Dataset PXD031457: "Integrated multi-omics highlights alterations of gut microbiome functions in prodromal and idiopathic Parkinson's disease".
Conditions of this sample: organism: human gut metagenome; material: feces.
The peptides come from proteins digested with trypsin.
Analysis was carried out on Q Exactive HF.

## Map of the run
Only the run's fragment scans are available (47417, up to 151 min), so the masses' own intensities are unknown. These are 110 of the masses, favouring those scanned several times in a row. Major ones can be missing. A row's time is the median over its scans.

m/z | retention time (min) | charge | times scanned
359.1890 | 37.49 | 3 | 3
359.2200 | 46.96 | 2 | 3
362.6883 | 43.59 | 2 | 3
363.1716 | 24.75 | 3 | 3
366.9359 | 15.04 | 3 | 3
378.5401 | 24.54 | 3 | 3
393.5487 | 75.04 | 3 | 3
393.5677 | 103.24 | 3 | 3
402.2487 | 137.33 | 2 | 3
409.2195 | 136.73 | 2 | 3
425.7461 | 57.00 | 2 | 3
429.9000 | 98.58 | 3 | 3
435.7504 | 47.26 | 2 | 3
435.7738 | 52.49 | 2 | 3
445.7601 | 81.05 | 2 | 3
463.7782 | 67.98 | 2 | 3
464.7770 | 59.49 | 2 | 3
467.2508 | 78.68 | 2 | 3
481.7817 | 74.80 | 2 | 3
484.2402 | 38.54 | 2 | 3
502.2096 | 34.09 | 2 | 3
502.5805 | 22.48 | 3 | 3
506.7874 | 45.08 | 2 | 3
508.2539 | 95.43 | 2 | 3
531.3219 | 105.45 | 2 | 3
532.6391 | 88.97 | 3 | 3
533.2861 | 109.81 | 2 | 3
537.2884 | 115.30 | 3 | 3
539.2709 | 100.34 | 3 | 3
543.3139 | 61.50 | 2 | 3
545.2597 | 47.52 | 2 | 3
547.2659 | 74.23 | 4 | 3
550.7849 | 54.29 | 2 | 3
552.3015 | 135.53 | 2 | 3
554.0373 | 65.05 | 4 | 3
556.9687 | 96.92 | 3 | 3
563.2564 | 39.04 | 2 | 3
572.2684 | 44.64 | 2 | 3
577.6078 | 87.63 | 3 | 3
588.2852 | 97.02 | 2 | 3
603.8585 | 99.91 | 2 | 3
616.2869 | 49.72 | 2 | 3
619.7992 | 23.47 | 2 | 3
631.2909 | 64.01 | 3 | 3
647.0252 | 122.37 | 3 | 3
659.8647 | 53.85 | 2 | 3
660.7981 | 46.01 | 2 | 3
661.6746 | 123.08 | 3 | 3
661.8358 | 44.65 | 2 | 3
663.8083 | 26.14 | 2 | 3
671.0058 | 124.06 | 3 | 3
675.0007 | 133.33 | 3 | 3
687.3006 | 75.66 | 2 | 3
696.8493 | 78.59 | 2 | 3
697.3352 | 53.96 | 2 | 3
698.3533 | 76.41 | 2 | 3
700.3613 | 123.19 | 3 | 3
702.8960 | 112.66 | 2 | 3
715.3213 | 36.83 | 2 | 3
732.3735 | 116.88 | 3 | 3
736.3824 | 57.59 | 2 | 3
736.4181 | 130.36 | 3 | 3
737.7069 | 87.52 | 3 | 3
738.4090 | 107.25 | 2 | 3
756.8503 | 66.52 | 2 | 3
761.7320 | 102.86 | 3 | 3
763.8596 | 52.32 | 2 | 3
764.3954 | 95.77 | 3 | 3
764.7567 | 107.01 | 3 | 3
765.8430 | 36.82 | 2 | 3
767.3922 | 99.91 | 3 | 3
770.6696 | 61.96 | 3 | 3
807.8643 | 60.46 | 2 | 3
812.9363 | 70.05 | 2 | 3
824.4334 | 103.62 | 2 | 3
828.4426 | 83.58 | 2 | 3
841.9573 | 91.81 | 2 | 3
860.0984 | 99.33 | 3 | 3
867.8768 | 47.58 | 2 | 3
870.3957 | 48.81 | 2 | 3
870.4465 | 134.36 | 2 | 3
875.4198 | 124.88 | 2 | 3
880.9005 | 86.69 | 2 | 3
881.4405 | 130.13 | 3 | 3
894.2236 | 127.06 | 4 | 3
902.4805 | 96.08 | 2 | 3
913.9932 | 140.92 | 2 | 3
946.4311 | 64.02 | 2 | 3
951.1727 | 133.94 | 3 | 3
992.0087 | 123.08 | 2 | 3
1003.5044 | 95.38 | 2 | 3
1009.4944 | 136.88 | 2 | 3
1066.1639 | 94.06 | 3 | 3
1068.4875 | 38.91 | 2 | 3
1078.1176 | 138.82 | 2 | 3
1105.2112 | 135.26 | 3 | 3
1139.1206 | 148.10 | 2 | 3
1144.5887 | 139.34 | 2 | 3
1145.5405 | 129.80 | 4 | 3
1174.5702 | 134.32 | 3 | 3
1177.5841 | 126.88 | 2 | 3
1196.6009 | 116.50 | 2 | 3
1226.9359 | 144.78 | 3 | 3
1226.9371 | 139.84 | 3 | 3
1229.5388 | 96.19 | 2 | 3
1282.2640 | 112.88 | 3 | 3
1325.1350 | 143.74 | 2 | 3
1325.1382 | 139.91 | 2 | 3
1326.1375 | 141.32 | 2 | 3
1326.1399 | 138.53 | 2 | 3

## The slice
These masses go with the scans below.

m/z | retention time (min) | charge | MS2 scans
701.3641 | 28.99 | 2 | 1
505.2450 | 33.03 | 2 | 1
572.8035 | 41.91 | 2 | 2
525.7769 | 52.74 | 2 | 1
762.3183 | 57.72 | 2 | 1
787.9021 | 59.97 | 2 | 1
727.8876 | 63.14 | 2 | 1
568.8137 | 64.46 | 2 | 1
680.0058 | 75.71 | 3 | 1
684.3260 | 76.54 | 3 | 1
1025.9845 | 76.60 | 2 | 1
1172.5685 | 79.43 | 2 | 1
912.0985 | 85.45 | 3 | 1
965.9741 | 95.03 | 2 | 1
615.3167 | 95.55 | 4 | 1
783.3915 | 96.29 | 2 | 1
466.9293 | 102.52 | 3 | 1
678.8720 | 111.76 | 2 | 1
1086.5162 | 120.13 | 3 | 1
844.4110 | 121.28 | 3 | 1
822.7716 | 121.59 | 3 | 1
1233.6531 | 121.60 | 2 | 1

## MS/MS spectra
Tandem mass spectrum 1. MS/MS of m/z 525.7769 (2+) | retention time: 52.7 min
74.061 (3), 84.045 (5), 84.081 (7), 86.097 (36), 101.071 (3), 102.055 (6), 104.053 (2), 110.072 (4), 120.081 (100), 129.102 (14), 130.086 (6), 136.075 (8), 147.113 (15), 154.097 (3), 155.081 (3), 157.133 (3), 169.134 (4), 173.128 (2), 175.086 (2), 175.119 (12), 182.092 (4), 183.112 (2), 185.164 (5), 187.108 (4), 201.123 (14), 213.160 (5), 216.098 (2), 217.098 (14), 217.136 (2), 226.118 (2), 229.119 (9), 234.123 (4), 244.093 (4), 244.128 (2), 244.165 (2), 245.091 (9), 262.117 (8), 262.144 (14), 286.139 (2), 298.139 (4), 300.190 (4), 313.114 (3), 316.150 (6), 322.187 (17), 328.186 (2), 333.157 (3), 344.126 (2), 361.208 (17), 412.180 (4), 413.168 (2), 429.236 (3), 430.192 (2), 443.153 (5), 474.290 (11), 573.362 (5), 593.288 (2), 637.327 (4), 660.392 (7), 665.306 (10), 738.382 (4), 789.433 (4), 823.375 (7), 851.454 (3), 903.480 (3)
Labelled peaks: immonium E-H2O (84.045); immonium K-NH3 (84.081); immonium L/I (86.097); immonium E (102.055); immonium F (120.081); y1-H2O (129.102); y1-NH3 (130.086); y1 (147.113); VI-CO internal (185.164); SV internal (187.108); VI internal (213.160); NE-CO internal (216.098); a2 (234.123); NE internal (244.093); y2-H2O (244.128); b2-NH3 (245.091); b2 (262.117); y2 (262.144); ESV-H2O internal (298.139); SVI internal (300.190); ESV internal (316.150); y6-NH3^2 (322.187); IVD internal (328.186); y3 (361.208); ESVI internal (429.236); NESV internal (430.192); y4 (474.290); y5 (573.362); y6 (660.392); y7 (789.433); y8 (903.480)
Proposed peptide: FNESVIVDK
Match probability: 0.99

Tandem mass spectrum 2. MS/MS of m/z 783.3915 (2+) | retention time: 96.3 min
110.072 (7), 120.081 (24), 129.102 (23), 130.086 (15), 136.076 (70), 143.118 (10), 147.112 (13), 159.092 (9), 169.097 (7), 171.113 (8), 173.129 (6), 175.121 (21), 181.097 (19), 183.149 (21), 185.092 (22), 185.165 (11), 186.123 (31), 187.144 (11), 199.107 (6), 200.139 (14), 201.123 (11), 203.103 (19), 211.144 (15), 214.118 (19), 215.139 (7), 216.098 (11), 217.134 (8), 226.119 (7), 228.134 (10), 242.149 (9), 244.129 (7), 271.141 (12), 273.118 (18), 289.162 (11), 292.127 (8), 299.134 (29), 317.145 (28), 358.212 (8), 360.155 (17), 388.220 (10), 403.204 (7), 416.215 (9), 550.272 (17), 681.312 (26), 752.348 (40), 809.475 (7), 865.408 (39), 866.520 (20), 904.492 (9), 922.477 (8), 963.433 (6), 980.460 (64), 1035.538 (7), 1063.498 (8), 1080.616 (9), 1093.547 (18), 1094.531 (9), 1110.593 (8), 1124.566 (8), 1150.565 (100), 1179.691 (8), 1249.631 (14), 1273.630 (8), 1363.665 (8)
Labelled peaks: immonium F (120.081); GI-CO internal (143.118); GI internal (171.113); y1 (175.121); b2-H2O (185.092); NV-CO internal (186.123); b2 (203.103); NV internal (214.118); TN internal (216.098); NVG internal (271.141); y2 (289.162); b3-H2O (299.134); b3 (317.145); a4 (388.220); y3 (403.204); b4 (416.215); y4 (550.272); y5 (681.312); y6 (752.348); y8-NH3 (963.433); y8 (980.460); y9 (1093.547); y10 (1150.565); y11 (1249.631); y12 (1363.665)
Proposed peptide: TTNVGIDLAMFNNR
Match probability: 0.99

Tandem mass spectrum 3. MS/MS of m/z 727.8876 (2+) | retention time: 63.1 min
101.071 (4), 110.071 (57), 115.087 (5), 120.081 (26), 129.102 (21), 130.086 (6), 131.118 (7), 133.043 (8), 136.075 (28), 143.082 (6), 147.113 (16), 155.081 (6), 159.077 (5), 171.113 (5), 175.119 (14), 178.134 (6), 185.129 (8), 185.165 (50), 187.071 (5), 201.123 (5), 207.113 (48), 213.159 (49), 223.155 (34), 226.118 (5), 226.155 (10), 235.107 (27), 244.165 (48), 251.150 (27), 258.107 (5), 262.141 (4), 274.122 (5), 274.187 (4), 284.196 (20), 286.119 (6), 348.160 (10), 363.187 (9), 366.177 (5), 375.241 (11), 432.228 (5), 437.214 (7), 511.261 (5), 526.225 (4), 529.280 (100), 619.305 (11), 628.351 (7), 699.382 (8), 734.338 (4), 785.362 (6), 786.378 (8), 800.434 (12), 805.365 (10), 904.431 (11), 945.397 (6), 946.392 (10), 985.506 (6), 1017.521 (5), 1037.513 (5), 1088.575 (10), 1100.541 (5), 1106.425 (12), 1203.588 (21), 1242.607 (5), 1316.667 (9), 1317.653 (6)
Labelled peaks: immonium Q (101.071); y1-H2O (129.102); y1-NH3 (130.086); y1 (147.113); a2 (185.165); b2 (213.159); y2-H2O (226.155); y2 (244.165); AAD internal (258.107); b3 (284.196); PGM internal (286.119); y4 (432.228); y5 (529.280); y6 (628.351); y7 (699.382); y8 (800.434); y10 (985.506); y11 (1100.541); y13 (1242.607)
Proposed peptide: VLAADGQTAVPGMPK
Match probability: 0.99

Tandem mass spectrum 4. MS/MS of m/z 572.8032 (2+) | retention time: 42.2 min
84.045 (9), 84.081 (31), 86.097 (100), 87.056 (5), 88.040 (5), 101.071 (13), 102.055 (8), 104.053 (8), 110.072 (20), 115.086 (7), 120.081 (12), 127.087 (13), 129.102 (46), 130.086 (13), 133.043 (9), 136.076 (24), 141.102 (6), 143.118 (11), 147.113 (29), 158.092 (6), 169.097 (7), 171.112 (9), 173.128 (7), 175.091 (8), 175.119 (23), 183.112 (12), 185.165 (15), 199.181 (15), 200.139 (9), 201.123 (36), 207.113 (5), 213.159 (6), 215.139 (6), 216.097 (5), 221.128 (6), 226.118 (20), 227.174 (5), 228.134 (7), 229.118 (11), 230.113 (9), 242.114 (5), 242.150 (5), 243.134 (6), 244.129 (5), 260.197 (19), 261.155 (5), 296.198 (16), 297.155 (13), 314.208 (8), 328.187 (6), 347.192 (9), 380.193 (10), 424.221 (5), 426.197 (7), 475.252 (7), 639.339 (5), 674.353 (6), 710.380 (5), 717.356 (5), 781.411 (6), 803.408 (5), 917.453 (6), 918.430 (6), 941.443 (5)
Labelled peaks: immonium E-H2O (84.045); immonium K-NH3 (84.081); immonium L/I (86.097); immonium N (87.056); a1 (102.055); immonium H (110.072); y1-H2O (129.102); y1-NH3 (130.086); immonium Y (136.076); y1 (147.113); a2 (201.123); b2 (229.118); y2-NH3 (244.129); y2 (261.155); a3 (314.208); IEH internal (380.193); y3 (424.221); y5 (674.353); y6 (803.408)
Proposed peptide: EVIEHLYNK
Match probability: 0.90

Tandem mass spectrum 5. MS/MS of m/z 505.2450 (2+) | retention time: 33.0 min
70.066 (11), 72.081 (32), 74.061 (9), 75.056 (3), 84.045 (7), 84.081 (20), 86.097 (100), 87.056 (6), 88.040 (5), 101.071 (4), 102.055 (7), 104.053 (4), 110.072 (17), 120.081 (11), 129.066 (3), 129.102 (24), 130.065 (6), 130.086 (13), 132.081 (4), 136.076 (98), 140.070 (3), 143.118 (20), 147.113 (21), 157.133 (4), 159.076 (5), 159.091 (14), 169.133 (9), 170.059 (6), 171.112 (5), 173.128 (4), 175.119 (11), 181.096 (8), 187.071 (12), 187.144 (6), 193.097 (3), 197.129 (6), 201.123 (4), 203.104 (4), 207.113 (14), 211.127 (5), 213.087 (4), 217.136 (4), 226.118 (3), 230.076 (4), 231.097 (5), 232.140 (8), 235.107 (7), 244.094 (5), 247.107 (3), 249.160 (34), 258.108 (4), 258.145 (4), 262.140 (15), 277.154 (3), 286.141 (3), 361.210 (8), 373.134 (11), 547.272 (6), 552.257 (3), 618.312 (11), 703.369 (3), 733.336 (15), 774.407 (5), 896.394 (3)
Labelled peaks: immonium V (72.081); immonium E-H2O (84.045); immonium K-NH3 (84.081); immonium L/I (86.097); immonium D (88.040); AG-CO internal (101.071); immonium E (102.055); AG internal (129.066); y1-H2O (129.102); y1-NH3 (130.086); immonium Y (136.076); y1 (147.113); DA-CO internal (159.076); DA internal (187.071); DAG internal (244.094); a2 (249.160); AGE internal (258.108); y2 (262.140); b2 (277.154); GEV internal (286.141); y3 (361.210); DAGE internal (373.134); y5 (547.272); y6 (618.312); y7 (733.336); y8 (896.394)
Proposed peptide: LYDAGEVDK
Match probability: 0.99

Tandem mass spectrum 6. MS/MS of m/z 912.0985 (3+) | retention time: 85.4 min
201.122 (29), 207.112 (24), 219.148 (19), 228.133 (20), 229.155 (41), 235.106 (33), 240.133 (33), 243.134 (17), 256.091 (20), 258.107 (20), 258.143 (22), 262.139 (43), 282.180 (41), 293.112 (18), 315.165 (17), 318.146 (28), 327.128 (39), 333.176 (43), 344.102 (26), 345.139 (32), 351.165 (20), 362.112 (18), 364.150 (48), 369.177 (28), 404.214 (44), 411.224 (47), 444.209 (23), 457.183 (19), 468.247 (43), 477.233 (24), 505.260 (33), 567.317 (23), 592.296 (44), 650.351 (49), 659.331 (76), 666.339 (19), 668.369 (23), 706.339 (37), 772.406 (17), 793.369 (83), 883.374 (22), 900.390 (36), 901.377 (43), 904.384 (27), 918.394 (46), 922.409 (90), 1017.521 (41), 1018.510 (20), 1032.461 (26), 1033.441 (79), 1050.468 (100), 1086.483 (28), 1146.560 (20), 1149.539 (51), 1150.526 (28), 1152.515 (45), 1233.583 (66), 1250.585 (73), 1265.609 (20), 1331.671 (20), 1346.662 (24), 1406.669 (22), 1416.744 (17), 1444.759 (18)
Labelled peaks: SI internal (201.122); VQ internal (228.133); SAV-H2O internal (240.133); IE internal (243.134); b3-H2O (256.091); QE internal (258.107); SAV internal (258.143); y2 (262.139); IPA internal (282.180); y3-H2O (315.165); b4-H2O (327.128); y3 (333.176); C[+57.0215]NS-H2O internal (344.102); b4 (345.139); C[+57.0215]NS internal (362.112); y4 (404.214); PAIE internal (411.224); b5 (444.209); PAIEG internal (468.247); y5 (505.260); PAIEGV internal (567.317); y6 (592.296); y7 (706.339); y8 (793.369); b9-H2O (900.390); b9-NH3 (901.377); b9 (918.394); y9 (922.409); y10-H2O (1032.461); y10-NH3 (1033.441); y10 (1050.468); b11 (1086.483); y11 (1149.539); y12 (1250.585); y25-H2O^2 (1265.609); y14 (1406.669)
Proposed peptide: GESAVC[+57.0215]NSIPAIEGVTVQESNSTAADK
Match probability: 0.99

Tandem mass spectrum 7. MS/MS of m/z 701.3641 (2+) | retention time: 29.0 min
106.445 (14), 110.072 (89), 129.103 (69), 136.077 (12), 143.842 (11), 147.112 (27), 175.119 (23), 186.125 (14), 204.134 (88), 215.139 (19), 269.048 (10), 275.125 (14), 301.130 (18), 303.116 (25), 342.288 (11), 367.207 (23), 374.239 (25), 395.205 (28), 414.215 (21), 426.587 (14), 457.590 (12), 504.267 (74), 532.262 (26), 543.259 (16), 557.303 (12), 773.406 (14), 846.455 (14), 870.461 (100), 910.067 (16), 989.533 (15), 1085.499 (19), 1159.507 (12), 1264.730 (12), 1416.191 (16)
Labelled peaks: nothing assigned
Proposed peptide: none found

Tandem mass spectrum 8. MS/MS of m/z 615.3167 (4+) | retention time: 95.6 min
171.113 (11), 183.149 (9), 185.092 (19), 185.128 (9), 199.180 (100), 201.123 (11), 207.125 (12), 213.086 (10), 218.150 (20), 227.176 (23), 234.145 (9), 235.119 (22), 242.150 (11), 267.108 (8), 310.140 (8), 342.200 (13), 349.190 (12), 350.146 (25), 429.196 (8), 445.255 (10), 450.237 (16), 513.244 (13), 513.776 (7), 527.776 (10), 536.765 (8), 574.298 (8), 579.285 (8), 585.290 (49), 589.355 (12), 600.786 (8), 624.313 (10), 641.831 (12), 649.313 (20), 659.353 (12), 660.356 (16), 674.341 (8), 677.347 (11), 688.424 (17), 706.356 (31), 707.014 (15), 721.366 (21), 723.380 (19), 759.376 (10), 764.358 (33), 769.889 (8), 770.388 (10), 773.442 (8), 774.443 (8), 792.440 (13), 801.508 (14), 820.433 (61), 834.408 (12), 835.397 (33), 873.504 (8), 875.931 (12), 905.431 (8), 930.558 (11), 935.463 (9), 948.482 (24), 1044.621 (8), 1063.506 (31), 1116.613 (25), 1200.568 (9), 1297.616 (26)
Labelled peaks: DP-CO internal (185.092); LA internal (185.128); a2 (199.180); y2-NH3 (201.123); PH-CO internal (207.125); DP internal (213.086); y2 (218.150); b2 (227.176); PH internal (235.119); LAG internal (242.150); HE internal (267.108); DPP internal (310.140); b3 (342.200); y3 (349.190); PHD internal (350.146); PPLH internal (445.255); y4 (450.237); HEFV internal (513.244); PPLHE internal (574.298); y5 (579.285); y11^2 (600.786); PLHEF internal (624.313); y12^2 (649.313); y19^3 (706.356); PPLHEF internal (721.366); PLHEFV internal (723.380); y7 (764.358); y8 (835.397); y16^2 (905.431); y9 (948.482); y10 (1063.506); y11 (1200.568); y12 (1297.616)
Proposed peptide: LLDPPLHEFVPHDLAGQETMAK
Match probability: 0.99

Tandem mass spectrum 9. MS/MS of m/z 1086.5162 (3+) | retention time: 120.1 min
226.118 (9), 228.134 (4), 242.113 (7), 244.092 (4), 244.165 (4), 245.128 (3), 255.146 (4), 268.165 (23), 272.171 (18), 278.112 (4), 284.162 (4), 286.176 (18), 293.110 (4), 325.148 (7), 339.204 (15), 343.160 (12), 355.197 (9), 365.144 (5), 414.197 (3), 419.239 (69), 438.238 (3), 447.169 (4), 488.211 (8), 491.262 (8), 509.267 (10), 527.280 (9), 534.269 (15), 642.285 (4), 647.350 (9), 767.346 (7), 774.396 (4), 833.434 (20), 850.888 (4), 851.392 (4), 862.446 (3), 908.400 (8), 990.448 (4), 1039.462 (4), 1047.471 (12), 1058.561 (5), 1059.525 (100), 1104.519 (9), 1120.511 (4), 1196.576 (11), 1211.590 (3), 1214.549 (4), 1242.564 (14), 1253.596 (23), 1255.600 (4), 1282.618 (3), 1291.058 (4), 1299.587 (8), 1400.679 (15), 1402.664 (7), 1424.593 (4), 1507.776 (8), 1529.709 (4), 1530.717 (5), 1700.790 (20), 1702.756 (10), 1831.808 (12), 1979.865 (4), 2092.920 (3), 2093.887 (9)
Labelled peaks: IN internal (228.134); NE internal (244.092); FP internal (245.128); y2-NH3 (255.146); b3-H2O (268.165); y2 (272.171); GGY internal (278.112); b3 (286.176); b4-H2O (339.204); y3 (419.239); b6-H2O (527.280); y4 (534.269); y5 (647.350); y6 (833.434); y14^2 (850.888); y14^2 isotope (851.392); y17^2 (1047.471); y8 (1059.525); y9 (1196.576); y21^2 (1242.564); y10 (1253.596); y22-NH3^2 (1291.058); y22^2 (1299.587); y11 (1400.679); y12 (1529.709); y12 isotope (1530.717); y14 (1700.790); y15 (1831.808); y17 (2093.887)
Proposed peptide: LATASTINGGYLN[+0.9840]FMGNEFGHPEWIDFPR as its M+2 isotope
Match probability: 0.70
Could also be: LATASTINGGYLNFMGN[+0.9840]EFGHPEWIDFPR as its M+2 isotope - 0.10; LATASTIN[+0.9840]GGYLNFMGNEFGHPEWIDFPR as its M+2 isotope - 0.05

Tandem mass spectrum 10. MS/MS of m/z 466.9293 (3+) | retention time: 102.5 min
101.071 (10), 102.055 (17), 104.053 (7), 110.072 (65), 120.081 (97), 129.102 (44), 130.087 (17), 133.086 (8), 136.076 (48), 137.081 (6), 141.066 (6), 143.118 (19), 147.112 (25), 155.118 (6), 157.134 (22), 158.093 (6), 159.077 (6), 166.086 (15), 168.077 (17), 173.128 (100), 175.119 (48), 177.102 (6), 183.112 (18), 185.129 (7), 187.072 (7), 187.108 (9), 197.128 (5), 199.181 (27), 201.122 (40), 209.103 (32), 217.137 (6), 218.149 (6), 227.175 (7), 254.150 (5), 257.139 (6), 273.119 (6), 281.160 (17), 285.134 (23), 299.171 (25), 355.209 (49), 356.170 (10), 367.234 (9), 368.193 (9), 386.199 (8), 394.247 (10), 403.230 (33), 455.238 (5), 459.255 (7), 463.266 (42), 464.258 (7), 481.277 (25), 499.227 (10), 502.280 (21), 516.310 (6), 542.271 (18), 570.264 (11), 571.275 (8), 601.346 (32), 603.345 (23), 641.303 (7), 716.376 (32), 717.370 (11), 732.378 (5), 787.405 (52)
Labelled peaks: a1 (101.071); immonium H (110.072); immonium F (120.081); y1-H2O (129.102); y1-NH3 (130.087); y1 (147.112); IA-CO internal (157.134); a2 (158.093); AD-CO internal (159.077); b2-H2O (168.077); IA internal (185.129); AD internal (187.072); LI-CO internal (199.181); y2-NH3 (201.122); HA internal (209.103); y2 (218.149); LI internal (227.175); FH-CO internal (257.139); b3-H2O (281.160); FH internal (285.134); b3 (299.171); y3 (355.209); FHA internal (356.170); b4-H2O (394.247); VFHA internal (455.238); b5-H2O (481.277); DVFH internal (499.227); y4 (502.280); y5 (601.346); y6 (716.376); y7 (787.405)
Proposed peptide: QGLISIADVFHAK
Match probability: 0.99

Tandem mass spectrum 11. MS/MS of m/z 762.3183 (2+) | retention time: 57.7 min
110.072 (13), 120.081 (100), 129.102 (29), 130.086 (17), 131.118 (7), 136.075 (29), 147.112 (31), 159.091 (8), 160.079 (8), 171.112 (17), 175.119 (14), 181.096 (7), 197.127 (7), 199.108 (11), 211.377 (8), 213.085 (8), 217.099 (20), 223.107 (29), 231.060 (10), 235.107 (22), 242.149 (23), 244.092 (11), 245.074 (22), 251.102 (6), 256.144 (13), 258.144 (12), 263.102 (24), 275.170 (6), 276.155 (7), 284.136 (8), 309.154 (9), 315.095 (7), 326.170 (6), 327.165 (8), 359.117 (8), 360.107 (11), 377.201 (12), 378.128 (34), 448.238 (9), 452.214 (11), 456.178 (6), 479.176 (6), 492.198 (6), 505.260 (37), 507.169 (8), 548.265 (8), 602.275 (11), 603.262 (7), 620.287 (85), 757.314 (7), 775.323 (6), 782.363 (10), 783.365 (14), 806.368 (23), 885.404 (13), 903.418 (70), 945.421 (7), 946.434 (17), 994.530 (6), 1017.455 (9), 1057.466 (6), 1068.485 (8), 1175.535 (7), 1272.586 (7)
Labelled peaks: immonium F (120.081); y1-H2O (129.102); y1-NH3 (130.086); y1 (147.112); immonium W (159.091); DD internal (231.060); a2 (235.107); EN internal (244.092); DE internal (245.074); PW-CO internal (256.144); y2-H2O (258.144); b2 (263.102); y2 (276.155); PW internal (284.136); DEN internal (359.117); y3 (377.201); b3 (378.128); y4 (448.238); y8^2 (452.214); a4 (479.176); y5 (505.260); b4 (507.169); y6-H2O (602.275); y6-NH3 (603.262); y6 (620.287); y7 (806.368); y8-H2O (885.404); y8 (903.418); y9 (1017.455)
Proposed peptide: FDDENPWN[+0.9840]GATEK
Match probability: 0.99

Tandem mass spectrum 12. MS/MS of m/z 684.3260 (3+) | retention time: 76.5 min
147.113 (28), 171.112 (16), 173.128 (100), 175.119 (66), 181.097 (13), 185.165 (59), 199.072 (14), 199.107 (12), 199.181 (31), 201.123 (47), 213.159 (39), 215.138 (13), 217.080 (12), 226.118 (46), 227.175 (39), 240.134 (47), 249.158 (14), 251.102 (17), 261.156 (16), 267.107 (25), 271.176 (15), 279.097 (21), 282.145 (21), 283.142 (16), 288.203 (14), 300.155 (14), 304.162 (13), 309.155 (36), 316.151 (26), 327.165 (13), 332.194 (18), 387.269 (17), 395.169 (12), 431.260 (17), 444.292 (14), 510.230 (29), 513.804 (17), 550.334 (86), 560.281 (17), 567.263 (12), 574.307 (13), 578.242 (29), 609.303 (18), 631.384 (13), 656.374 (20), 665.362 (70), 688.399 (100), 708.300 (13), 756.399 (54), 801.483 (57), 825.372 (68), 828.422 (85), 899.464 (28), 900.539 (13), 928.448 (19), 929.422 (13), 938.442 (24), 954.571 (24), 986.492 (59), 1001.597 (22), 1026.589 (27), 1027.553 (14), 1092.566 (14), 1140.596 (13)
Labelled peaks: y1 (175.119); b2-H2O (240.134); y2-NH3 (271.176); PTT-H2O internal (282.145); y2 (288.203); PTT internal (300.155); y3 (387.269); y4 (550.334); PTTYD internal (578.242); y5 (665.362); y6 (828.422); y7 (899.464); y8 (986.492)
Proposed peptide: EKPTTYDTESAYDYVLR
Match probability: 0.99

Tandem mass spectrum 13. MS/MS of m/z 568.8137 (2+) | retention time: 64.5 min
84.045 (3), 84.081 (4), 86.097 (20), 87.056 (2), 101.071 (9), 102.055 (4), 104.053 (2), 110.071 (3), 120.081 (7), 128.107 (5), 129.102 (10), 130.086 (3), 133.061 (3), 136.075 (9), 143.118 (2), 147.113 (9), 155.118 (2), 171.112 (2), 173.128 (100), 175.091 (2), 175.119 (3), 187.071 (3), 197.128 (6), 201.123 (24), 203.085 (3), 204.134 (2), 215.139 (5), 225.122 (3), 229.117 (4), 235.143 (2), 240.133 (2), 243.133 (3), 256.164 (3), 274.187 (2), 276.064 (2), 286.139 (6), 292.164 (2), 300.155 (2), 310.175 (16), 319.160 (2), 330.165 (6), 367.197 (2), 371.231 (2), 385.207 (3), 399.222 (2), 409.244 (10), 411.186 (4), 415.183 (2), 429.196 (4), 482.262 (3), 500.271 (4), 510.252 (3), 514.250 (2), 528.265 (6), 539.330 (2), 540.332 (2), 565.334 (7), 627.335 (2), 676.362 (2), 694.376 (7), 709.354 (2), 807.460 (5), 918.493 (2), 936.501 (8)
Labelled peaks: immonium E-H2O (84.045); immonium K-NH3 (84.081); immonium L/I (86.097); immonium E (102.055); y1-H2O (129.102); y1-NH3 (130.086); immonium Y (136.075); y1 (147.113); a2 (173.128); EG internal (187.071); b2 (201.123); EI-CO internal (215.139); EI-H2O internal (225.122); VE internal (229.117); EI internal (243.133); GVV internal (256.164); EGV internal (286.139); y2-H2O (292.164); IEG internal (300.155); y2 (310.175); b3 (330.165); EGVV internal (385.207); IEGV internal (399.222); y3 (409.244); EIEG internal (429.196); y5 (565.334); y6-H2O (676.362); y6 (694.376); y7 (807.460); y8-H2O (918.493); y8 (936.501)
Proposed peptide: TVEIEGVVYK
Match probability: 0.99

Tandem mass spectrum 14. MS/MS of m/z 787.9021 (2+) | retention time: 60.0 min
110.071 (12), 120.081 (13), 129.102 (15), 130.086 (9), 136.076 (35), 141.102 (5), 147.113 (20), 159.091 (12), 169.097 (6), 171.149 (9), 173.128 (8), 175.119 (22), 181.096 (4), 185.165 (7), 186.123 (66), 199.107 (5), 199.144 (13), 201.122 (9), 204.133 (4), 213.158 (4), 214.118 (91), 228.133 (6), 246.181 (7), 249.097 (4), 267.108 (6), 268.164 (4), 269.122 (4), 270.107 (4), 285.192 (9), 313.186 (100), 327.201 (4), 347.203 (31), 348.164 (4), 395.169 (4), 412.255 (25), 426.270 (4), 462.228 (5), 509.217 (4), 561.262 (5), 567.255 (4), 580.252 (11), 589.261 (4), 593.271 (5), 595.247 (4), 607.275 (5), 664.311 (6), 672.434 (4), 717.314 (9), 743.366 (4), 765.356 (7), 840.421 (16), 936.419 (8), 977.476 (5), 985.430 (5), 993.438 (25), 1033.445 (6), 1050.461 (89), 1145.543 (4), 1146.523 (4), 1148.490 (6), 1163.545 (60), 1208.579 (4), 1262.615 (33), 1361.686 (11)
Labelled peaks: VV-CO internal (171.149); y1 (175.119); VI-CO internal (185.165); a2 (186.123); VV internal (199.144); VI internal (213.158); b2 (214.118); IGG internal (228.133); a3 (285.192); b3 (313.186); VIGG internal (327.201); y3 (347.203); b4 (412.255); y4 (462.228); y5 (593.271); y6 (664.311); y7 (765.356); y9 (936.419); y10 (993.438); y11 (1050.461); y12-H2O (1145.543); y12-NH3 (1146.523); y12 (1163.545); y13 (1262.615); y14 (1361.686)
Proposed peptide: NVVVIGGGNTAMDTAR
Match probability: 0.99

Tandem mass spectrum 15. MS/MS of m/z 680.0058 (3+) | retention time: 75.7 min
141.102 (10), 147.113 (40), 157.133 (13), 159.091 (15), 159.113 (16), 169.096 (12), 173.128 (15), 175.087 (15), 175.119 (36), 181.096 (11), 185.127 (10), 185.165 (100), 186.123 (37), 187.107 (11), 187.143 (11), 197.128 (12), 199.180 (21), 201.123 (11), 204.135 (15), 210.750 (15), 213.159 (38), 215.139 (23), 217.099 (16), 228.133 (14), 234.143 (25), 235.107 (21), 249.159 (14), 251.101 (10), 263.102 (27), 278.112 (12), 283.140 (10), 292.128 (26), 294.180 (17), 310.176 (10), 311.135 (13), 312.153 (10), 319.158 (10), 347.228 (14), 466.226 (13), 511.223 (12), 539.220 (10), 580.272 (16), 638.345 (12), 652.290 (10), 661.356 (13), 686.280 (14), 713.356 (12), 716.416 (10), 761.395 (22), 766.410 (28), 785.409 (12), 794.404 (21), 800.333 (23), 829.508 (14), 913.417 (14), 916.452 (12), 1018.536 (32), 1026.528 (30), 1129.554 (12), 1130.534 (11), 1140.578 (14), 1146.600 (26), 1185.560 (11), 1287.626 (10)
Labelled peaks: y1 (147.113); a2 (185.165); b2 (213.159); y2 (234.143); YGA internal (292.128); y3 (347.228); y5 (638.345); y7 (766.410); y16^2 (913.417); y9 (1026.528); y10 (1140.578); y11 (1287.626)
Proposed peptide: VLADNTHFNPYGAYQISK
Match probability: 0.98

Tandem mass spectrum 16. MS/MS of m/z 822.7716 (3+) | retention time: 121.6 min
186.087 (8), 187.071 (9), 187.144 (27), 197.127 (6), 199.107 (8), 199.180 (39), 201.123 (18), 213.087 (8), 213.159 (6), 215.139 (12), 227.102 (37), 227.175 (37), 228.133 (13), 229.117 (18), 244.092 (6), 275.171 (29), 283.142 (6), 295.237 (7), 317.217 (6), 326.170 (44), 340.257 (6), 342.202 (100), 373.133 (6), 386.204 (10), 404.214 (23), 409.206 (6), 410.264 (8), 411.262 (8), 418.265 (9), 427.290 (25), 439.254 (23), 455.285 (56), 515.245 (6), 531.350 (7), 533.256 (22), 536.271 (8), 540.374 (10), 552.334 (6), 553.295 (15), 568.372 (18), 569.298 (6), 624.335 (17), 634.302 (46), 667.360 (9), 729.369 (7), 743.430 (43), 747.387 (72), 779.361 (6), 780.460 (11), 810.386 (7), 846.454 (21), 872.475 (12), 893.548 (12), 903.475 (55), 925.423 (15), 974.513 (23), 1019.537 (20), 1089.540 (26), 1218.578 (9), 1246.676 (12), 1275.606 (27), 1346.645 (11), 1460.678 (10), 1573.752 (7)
Labelled peaks: NA internal (186.087); GE internal (187.071); LT-CO internal (187.144); LT-H2O internal (197.127); PE-CO internal (199.107); a2 (199.180); y2-NH3 (201.123); VL internal (213.159); LT internal (215.139); PE internal (227.102); b2 (227.175); LN internal (228.133); LD internal (229.117); DAG internal (244.092); y3 (275.171); PEV internal (326.170); b3 (342.202); AGED internal (373.133); y4-H2O (386.204); y4 (404.214); a4 (427.290); DILP internal (439.254); b4 (455.285); y5-H2O (515.245); y5 (533.256); y11-H2O^2 (536.271); a5 (540.374); PEVLN internal (553.295); b5 (568.372); PEVLNA internal (624.335); y6 (634.302); y7-H2O (729.369); y7 (747.387); y8 (846.454); y9 (903.475); y10 (974.513); y11 (1089.540); y12 (1218.578); y13 (1275.606); y14 (1346.645); y15 (1460.678)
Proposed peptide: ILDILPEVLNAGEDAGVLTEEGAK
Match probability: 0.99

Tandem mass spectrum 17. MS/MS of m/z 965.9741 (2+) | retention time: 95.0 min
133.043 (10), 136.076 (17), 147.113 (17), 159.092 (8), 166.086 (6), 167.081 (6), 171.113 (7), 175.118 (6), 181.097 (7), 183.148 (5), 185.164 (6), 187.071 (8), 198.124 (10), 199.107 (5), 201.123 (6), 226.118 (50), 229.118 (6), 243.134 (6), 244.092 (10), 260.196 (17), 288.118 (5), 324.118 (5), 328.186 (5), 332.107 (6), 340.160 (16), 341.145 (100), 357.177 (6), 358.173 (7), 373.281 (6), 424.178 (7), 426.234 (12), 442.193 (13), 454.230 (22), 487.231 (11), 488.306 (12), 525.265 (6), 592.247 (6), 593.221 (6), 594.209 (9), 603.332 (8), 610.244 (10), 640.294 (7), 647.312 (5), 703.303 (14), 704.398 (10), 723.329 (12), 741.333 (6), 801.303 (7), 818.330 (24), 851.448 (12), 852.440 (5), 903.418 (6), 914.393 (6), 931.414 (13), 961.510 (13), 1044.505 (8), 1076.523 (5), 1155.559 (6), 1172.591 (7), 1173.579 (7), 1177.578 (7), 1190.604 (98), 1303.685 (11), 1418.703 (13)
Labelled peaks: y1 (147.113); b2 (187.071); y2 (260.196); b3 (288.118); TDD internal (332.107); PQN internal (340.160); PQD internal (341.145); QDL internal (357.177); y3 (373.281); DTPQ internal (442.193); PQDL internal (454.230); PQNF internal (487.231); y4 (488.306); y5 (603.332); b6-H2O (610.244); PQNFTD internal (703.303); b7-H2O (723.329); b7 (741.333); y7 (851.448); y9-NH3 (1076.523); y10-H2O (1172.591); y10-NH3 (1173.579); y10 (1190.604); y11 (1303.685); y12 (1418.703)
Proposed peptide: ADTPQDLPQNFTDDIIK
Match probability: 0.99

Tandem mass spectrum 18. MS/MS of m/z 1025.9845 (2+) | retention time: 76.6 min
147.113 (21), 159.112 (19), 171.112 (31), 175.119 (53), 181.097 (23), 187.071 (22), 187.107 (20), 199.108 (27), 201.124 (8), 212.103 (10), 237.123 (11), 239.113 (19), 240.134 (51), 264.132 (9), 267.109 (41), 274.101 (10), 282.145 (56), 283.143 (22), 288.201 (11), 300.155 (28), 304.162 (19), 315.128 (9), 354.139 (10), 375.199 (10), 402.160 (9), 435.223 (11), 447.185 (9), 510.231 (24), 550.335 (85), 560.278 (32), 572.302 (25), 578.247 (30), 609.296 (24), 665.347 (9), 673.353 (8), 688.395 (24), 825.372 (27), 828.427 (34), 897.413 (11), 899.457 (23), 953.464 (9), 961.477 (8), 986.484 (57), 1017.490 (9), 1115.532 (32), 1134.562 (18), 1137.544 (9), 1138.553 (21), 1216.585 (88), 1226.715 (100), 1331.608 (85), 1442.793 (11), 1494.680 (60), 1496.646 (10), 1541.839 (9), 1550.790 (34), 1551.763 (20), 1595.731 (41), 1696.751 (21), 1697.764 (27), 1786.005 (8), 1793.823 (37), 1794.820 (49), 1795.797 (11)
Same neutral mass as scan 12, in a different charge state and at about the same time. Shared peaks include that scan's y1, y2, y4, y6, y7 and y8.
Labelled peaks: PT-CO internal (171.112); y1 (175.119); PT-H2O internal (181.097); PT internal (199.108); b2-H2O (240.134); PTT-H2O internal (282.145); y2 (288.201); PTT internal (300.155); y4 (550.335); PTTYD internal (578.247); y6 (828.427); y15^2 (897.413); y7 (899.457); y16^2 (961.477); y8 (986.484); parent-NH3^2 (1017.490); y9 (1115.532); y10 (1216.585); y11 (1331.608); y12 (1494.680); y13 (1595.731); y14 (1696.751); y14 isotope (1697.764); y15 (1793.823); y15 isotope (1794.820)
Proposed peptide: EKPTTYDTESAYDYVLR
Match probability: 0.99

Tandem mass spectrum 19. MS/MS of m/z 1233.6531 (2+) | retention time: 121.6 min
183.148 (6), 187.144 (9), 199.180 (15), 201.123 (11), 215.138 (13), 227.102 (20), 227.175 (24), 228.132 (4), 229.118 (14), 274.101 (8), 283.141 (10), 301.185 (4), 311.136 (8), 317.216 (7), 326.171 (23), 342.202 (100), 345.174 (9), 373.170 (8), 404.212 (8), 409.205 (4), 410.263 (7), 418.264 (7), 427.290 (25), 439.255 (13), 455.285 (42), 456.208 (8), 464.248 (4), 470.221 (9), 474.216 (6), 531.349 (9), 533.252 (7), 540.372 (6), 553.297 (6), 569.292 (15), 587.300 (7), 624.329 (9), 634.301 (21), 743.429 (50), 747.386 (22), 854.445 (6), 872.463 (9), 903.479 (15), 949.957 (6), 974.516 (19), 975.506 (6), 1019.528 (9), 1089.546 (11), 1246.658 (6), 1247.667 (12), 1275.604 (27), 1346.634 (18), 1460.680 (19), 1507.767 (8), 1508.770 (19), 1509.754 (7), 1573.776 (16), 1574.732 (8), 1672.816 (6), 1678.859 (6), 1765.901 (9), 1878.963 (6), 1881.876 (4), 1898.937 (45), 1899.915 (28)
Same neutral mass as scan 16, in a different charge state and at about the same time. Shared peaks include scan 16's y6, y7, y9, y10, y11, y13, y14 and y15.
Labelled peaks: LT-CO internal (187.144); a2 (199.180); y2-NH3 (201.123); LT internal (215.138); PE internal (227.102); b2 (227.175); LN internal (228.132); LD internal (229.118); PEV internal (326.171); b3 (342.202); y4 (404.212); a4 (427.290); DILP internal (439.255); b4 (455.285); y5 (533.252); PEVLN internal (553.297); y6 (634.301); y7 (747.386); y9 (903.479); y19^2 (949.957); y10 (974.516); y11 (1089.546); y13 (1275.604); y14 (1346.634); y15 (1460.680); y16 (1573.776); y17 (1672.816); y19-NH3 (1881.876); y19 (1898.937)
Proposed peptide: ILDILPEVLNAGEDAGVLTEEGAK
Match probability: 0.99

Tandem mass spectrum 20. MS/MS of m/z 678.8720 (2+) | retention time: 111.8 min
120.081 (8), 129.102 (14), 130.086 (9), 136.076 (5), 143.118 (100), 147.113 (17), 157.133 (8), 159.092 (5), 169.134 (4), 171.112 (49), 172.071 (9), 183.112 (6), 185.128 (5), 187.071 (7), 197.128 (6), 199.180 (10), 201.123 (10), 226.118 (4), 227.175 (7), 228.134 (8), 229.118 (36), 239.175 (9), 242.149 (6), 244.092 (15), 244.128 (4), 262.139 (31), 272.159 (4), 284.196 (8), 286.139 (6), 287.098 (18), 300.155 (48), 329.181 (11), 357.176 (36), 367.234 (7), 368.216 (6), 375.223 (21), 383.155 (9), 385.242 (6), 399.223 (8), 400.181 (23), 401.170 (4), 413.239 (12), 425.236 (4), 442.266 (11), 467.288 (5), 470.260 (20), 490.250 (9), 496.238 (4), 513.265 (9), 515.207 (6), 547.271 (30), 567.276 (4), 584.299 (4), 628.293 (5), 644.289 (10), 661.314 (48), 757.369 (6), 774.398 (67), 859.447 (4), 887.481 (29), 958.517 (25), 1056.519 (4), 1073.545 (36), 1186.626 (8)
Labelled peaks: y1-H2O (129.102); y1-NH3 (130.086); a2 (143.118); y1 (147.113); AI-CO internal (157.133); b2 (171.112); NG internal (172.071); AI internal (185.128); DA internal (187.071); II-CO internal (199.180); ID-CO internal (201.123); II internal (227.175); LN internal (228.134); ID internal (229.118); y2-H2O (244.128); y2 (262.139); b3 (284.196); GDI internal (286.139); NGD internal (287.098); IDA internal (300.155); y3 (375.223); b4 (399.223); LNGD internal (400.181); IIDA internal (413.239); a5 (442.266); b5 (470.260); y4 (490.250); y5 (547.271); y6-NH3 (644.289); y6 (661.314); y7-NH3 (757.369); y7 (774.398); y8 (887.481); y9 (958.517); y10-NH3 (1056.519); y10 (1073.545); y11 (1186.626)
Proposed peptide: GIIDAILNGDIDK
Match probability: 0.99

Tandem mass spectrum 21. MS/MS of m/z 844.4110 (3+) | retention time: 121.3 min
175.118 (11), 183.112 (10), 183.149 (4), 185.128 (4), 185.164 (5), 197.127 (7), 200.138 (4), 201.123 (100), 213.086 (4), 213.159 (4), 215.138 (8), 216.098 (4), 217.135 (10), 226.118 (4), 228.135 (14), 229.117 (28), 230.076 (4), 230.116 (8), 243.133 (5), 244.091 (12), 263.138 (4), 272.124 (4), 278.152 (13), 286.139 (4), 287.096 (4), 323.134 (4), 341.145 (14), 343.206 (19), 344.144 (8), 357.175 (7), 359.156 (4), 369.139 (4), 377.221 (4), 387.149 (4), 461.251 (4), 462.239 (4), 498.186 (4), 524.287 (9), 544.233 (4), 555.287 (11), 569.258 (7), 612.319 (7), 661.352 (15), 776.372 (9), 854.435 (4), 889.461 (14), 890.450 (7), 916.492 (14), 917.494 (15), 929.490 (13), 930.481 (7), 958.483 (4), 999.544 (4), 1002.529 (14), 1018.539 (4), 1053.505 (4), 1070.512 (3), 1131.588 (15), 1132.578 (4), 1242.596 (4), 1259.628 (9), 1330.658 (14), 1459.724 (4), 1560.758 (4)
Labelled peaks: VI-CO internal (185.164); IN-CO internal (200.138); a2 (201.123); VI internal (213.159); EI-CO internal (215.138); NE-CO internal (216.098); IN internal (228.135); b2 (229.117); EI internal (243.133); NE internal (244.091); N[+0.9840]GV internal (272.124); y2 (278.152); ETQ-H2O internal (341.145); b3 (344.144); INE internal (357.175); ETQ internal (359.156); y3 (377.221); DN[+0.9840]GV internal (387.149); b5-H2O (498.186); y4 (524.287); y5 (661.352); y6 (776.372); y7 (889.461); y16^2 (958.483); y8 (1002.529); y9 (1131.588); y10-NH3 (1242.596); y10 (1259.628); y11 (1330.658)
Proposed peptide: DLDN[+0.9840]GVINETQAQEIIDHFVMK as its M+1 isotope
Match probability: 0.80
Could also be: DLDNGVINETQ[+0.9840]AQEIIDHFVMK as its M+1 isotope - 0.05; anything else - 0.15

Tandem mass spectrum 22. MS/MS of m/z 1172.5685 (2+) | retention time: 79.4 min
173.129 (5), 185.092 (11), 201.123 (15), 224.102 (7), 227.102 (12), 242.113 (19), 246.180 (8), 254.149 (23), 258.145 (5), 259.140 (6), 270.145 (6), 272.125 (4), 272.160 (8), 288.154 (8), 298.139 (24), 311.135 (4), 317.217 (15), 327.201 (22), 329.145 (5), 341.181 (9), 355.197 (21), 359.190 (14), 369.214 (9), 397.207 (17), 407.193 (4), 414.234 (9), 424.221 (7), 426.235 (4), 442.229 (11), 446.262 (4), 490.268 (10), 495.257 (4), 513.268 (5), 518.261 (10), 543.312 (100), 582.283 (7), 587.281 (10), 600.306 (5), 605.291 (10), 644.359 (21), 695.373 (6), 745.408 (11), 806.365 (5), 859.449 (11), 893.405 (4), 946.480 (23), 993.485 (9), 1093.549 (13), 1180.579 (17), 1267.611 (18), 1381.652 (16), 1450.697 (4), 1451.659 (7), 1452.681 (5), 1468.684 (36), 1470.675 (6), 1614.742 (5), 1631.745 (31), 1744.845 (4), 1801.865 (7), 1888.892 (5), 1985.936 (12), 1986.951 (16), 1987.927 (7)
Labelled peaks: SI-CO internal (173.129); SP internal (185.092); SI internal (201.123); PSG-H2O internal (224.102); PE internal (227.102); PSG internal (242.113); y2 (246.180); b3-H2O (254.149); SGL internal (258.145); SIS-H2O internal (270.145); SPS internal (272.125); b3 (272.160); SIS internal (288.154); PEA internal (298.139); y3 (317.217); SPSG internal (329.145); b4-H2O (341.181); PSGL internal (355.197); b4 (359.190); PEAV internal (397.207); y4 (446.262); PSGLY internal (518.261); y5 (543.312); b7-H2O (582.283); PSGLYS internal (605.291); y6 (644.359); b8-H2O (695.373); y7 (745.408); y8 (859.449); y9 (946.480); y10 (1093.549); y11 (1180.579); y12 (1267.611); y13 (1381.652); y14-NH3 (1451.659); y14 (1468.684); y15 (1631.745); y16 (1744.845); y17 (1801.865); y18 (1888.892); y19 (1985.936); y19 isotope (1986.951)
Proposed peptide: ASISPSGLYSNSSFSNTTPEAVK
Match probability: 0.99

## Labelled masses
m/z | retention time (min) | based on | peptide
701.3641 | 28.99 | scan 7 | no label
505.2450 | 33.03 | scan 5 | LYDAGEVDK
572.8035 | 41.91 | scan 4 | EVIEHLYNK
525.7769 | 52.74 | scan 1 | FNESVIVDK
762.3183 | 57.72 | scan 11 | FDDENPWN[+0.9840]GATEK
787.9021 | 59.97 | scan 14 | NVVVIGGGNTAMDTAR
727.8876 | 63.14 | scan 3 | VLAADGQTAVPGMPK
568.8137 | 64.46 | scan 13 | TVEIEGVVYK
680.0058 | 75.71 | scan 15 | VLADNTHFNPYGAYQISK
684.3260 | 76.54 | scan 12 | EKPTTYDTESAYDYVLR
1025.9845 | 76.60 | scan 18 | EKPTTYDTESAYDYVLR
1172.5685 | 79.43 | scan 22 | ASISPSGLYSNSSFSNTTPEAVK
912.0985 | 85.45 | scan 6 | GESAVC[+57.0215]NSIPAIEGVTVQESNSTAADK
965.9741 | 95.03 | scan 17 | ADTPQDLPQNFTDDIIK
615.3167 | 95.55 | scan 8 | LLDPPLHEFVPHDLAGQETMAK
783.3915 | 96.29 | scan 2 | TTNVGIDLAMFNNR
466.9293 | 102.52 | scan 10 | QGLISIADVFHAK
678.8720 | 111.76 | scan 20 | GIIDAILNGDIDK
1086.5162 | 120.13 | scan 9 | LATASTINGGYLN[+0.9840]FMGNEFGHPEWIDFPR as its M+2 isotope (uncertain)
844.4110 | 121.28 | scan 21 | DLDN[+0.9840]GVINETQAQEIIDHFVMK as its M+1 isotope (uncertain)
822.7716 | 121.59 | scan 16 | ILDILPEVLNAGEDAGVLTEEGAK
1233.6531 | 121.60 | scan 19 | ILDILPEVLNAGEDAGVLTEEGAK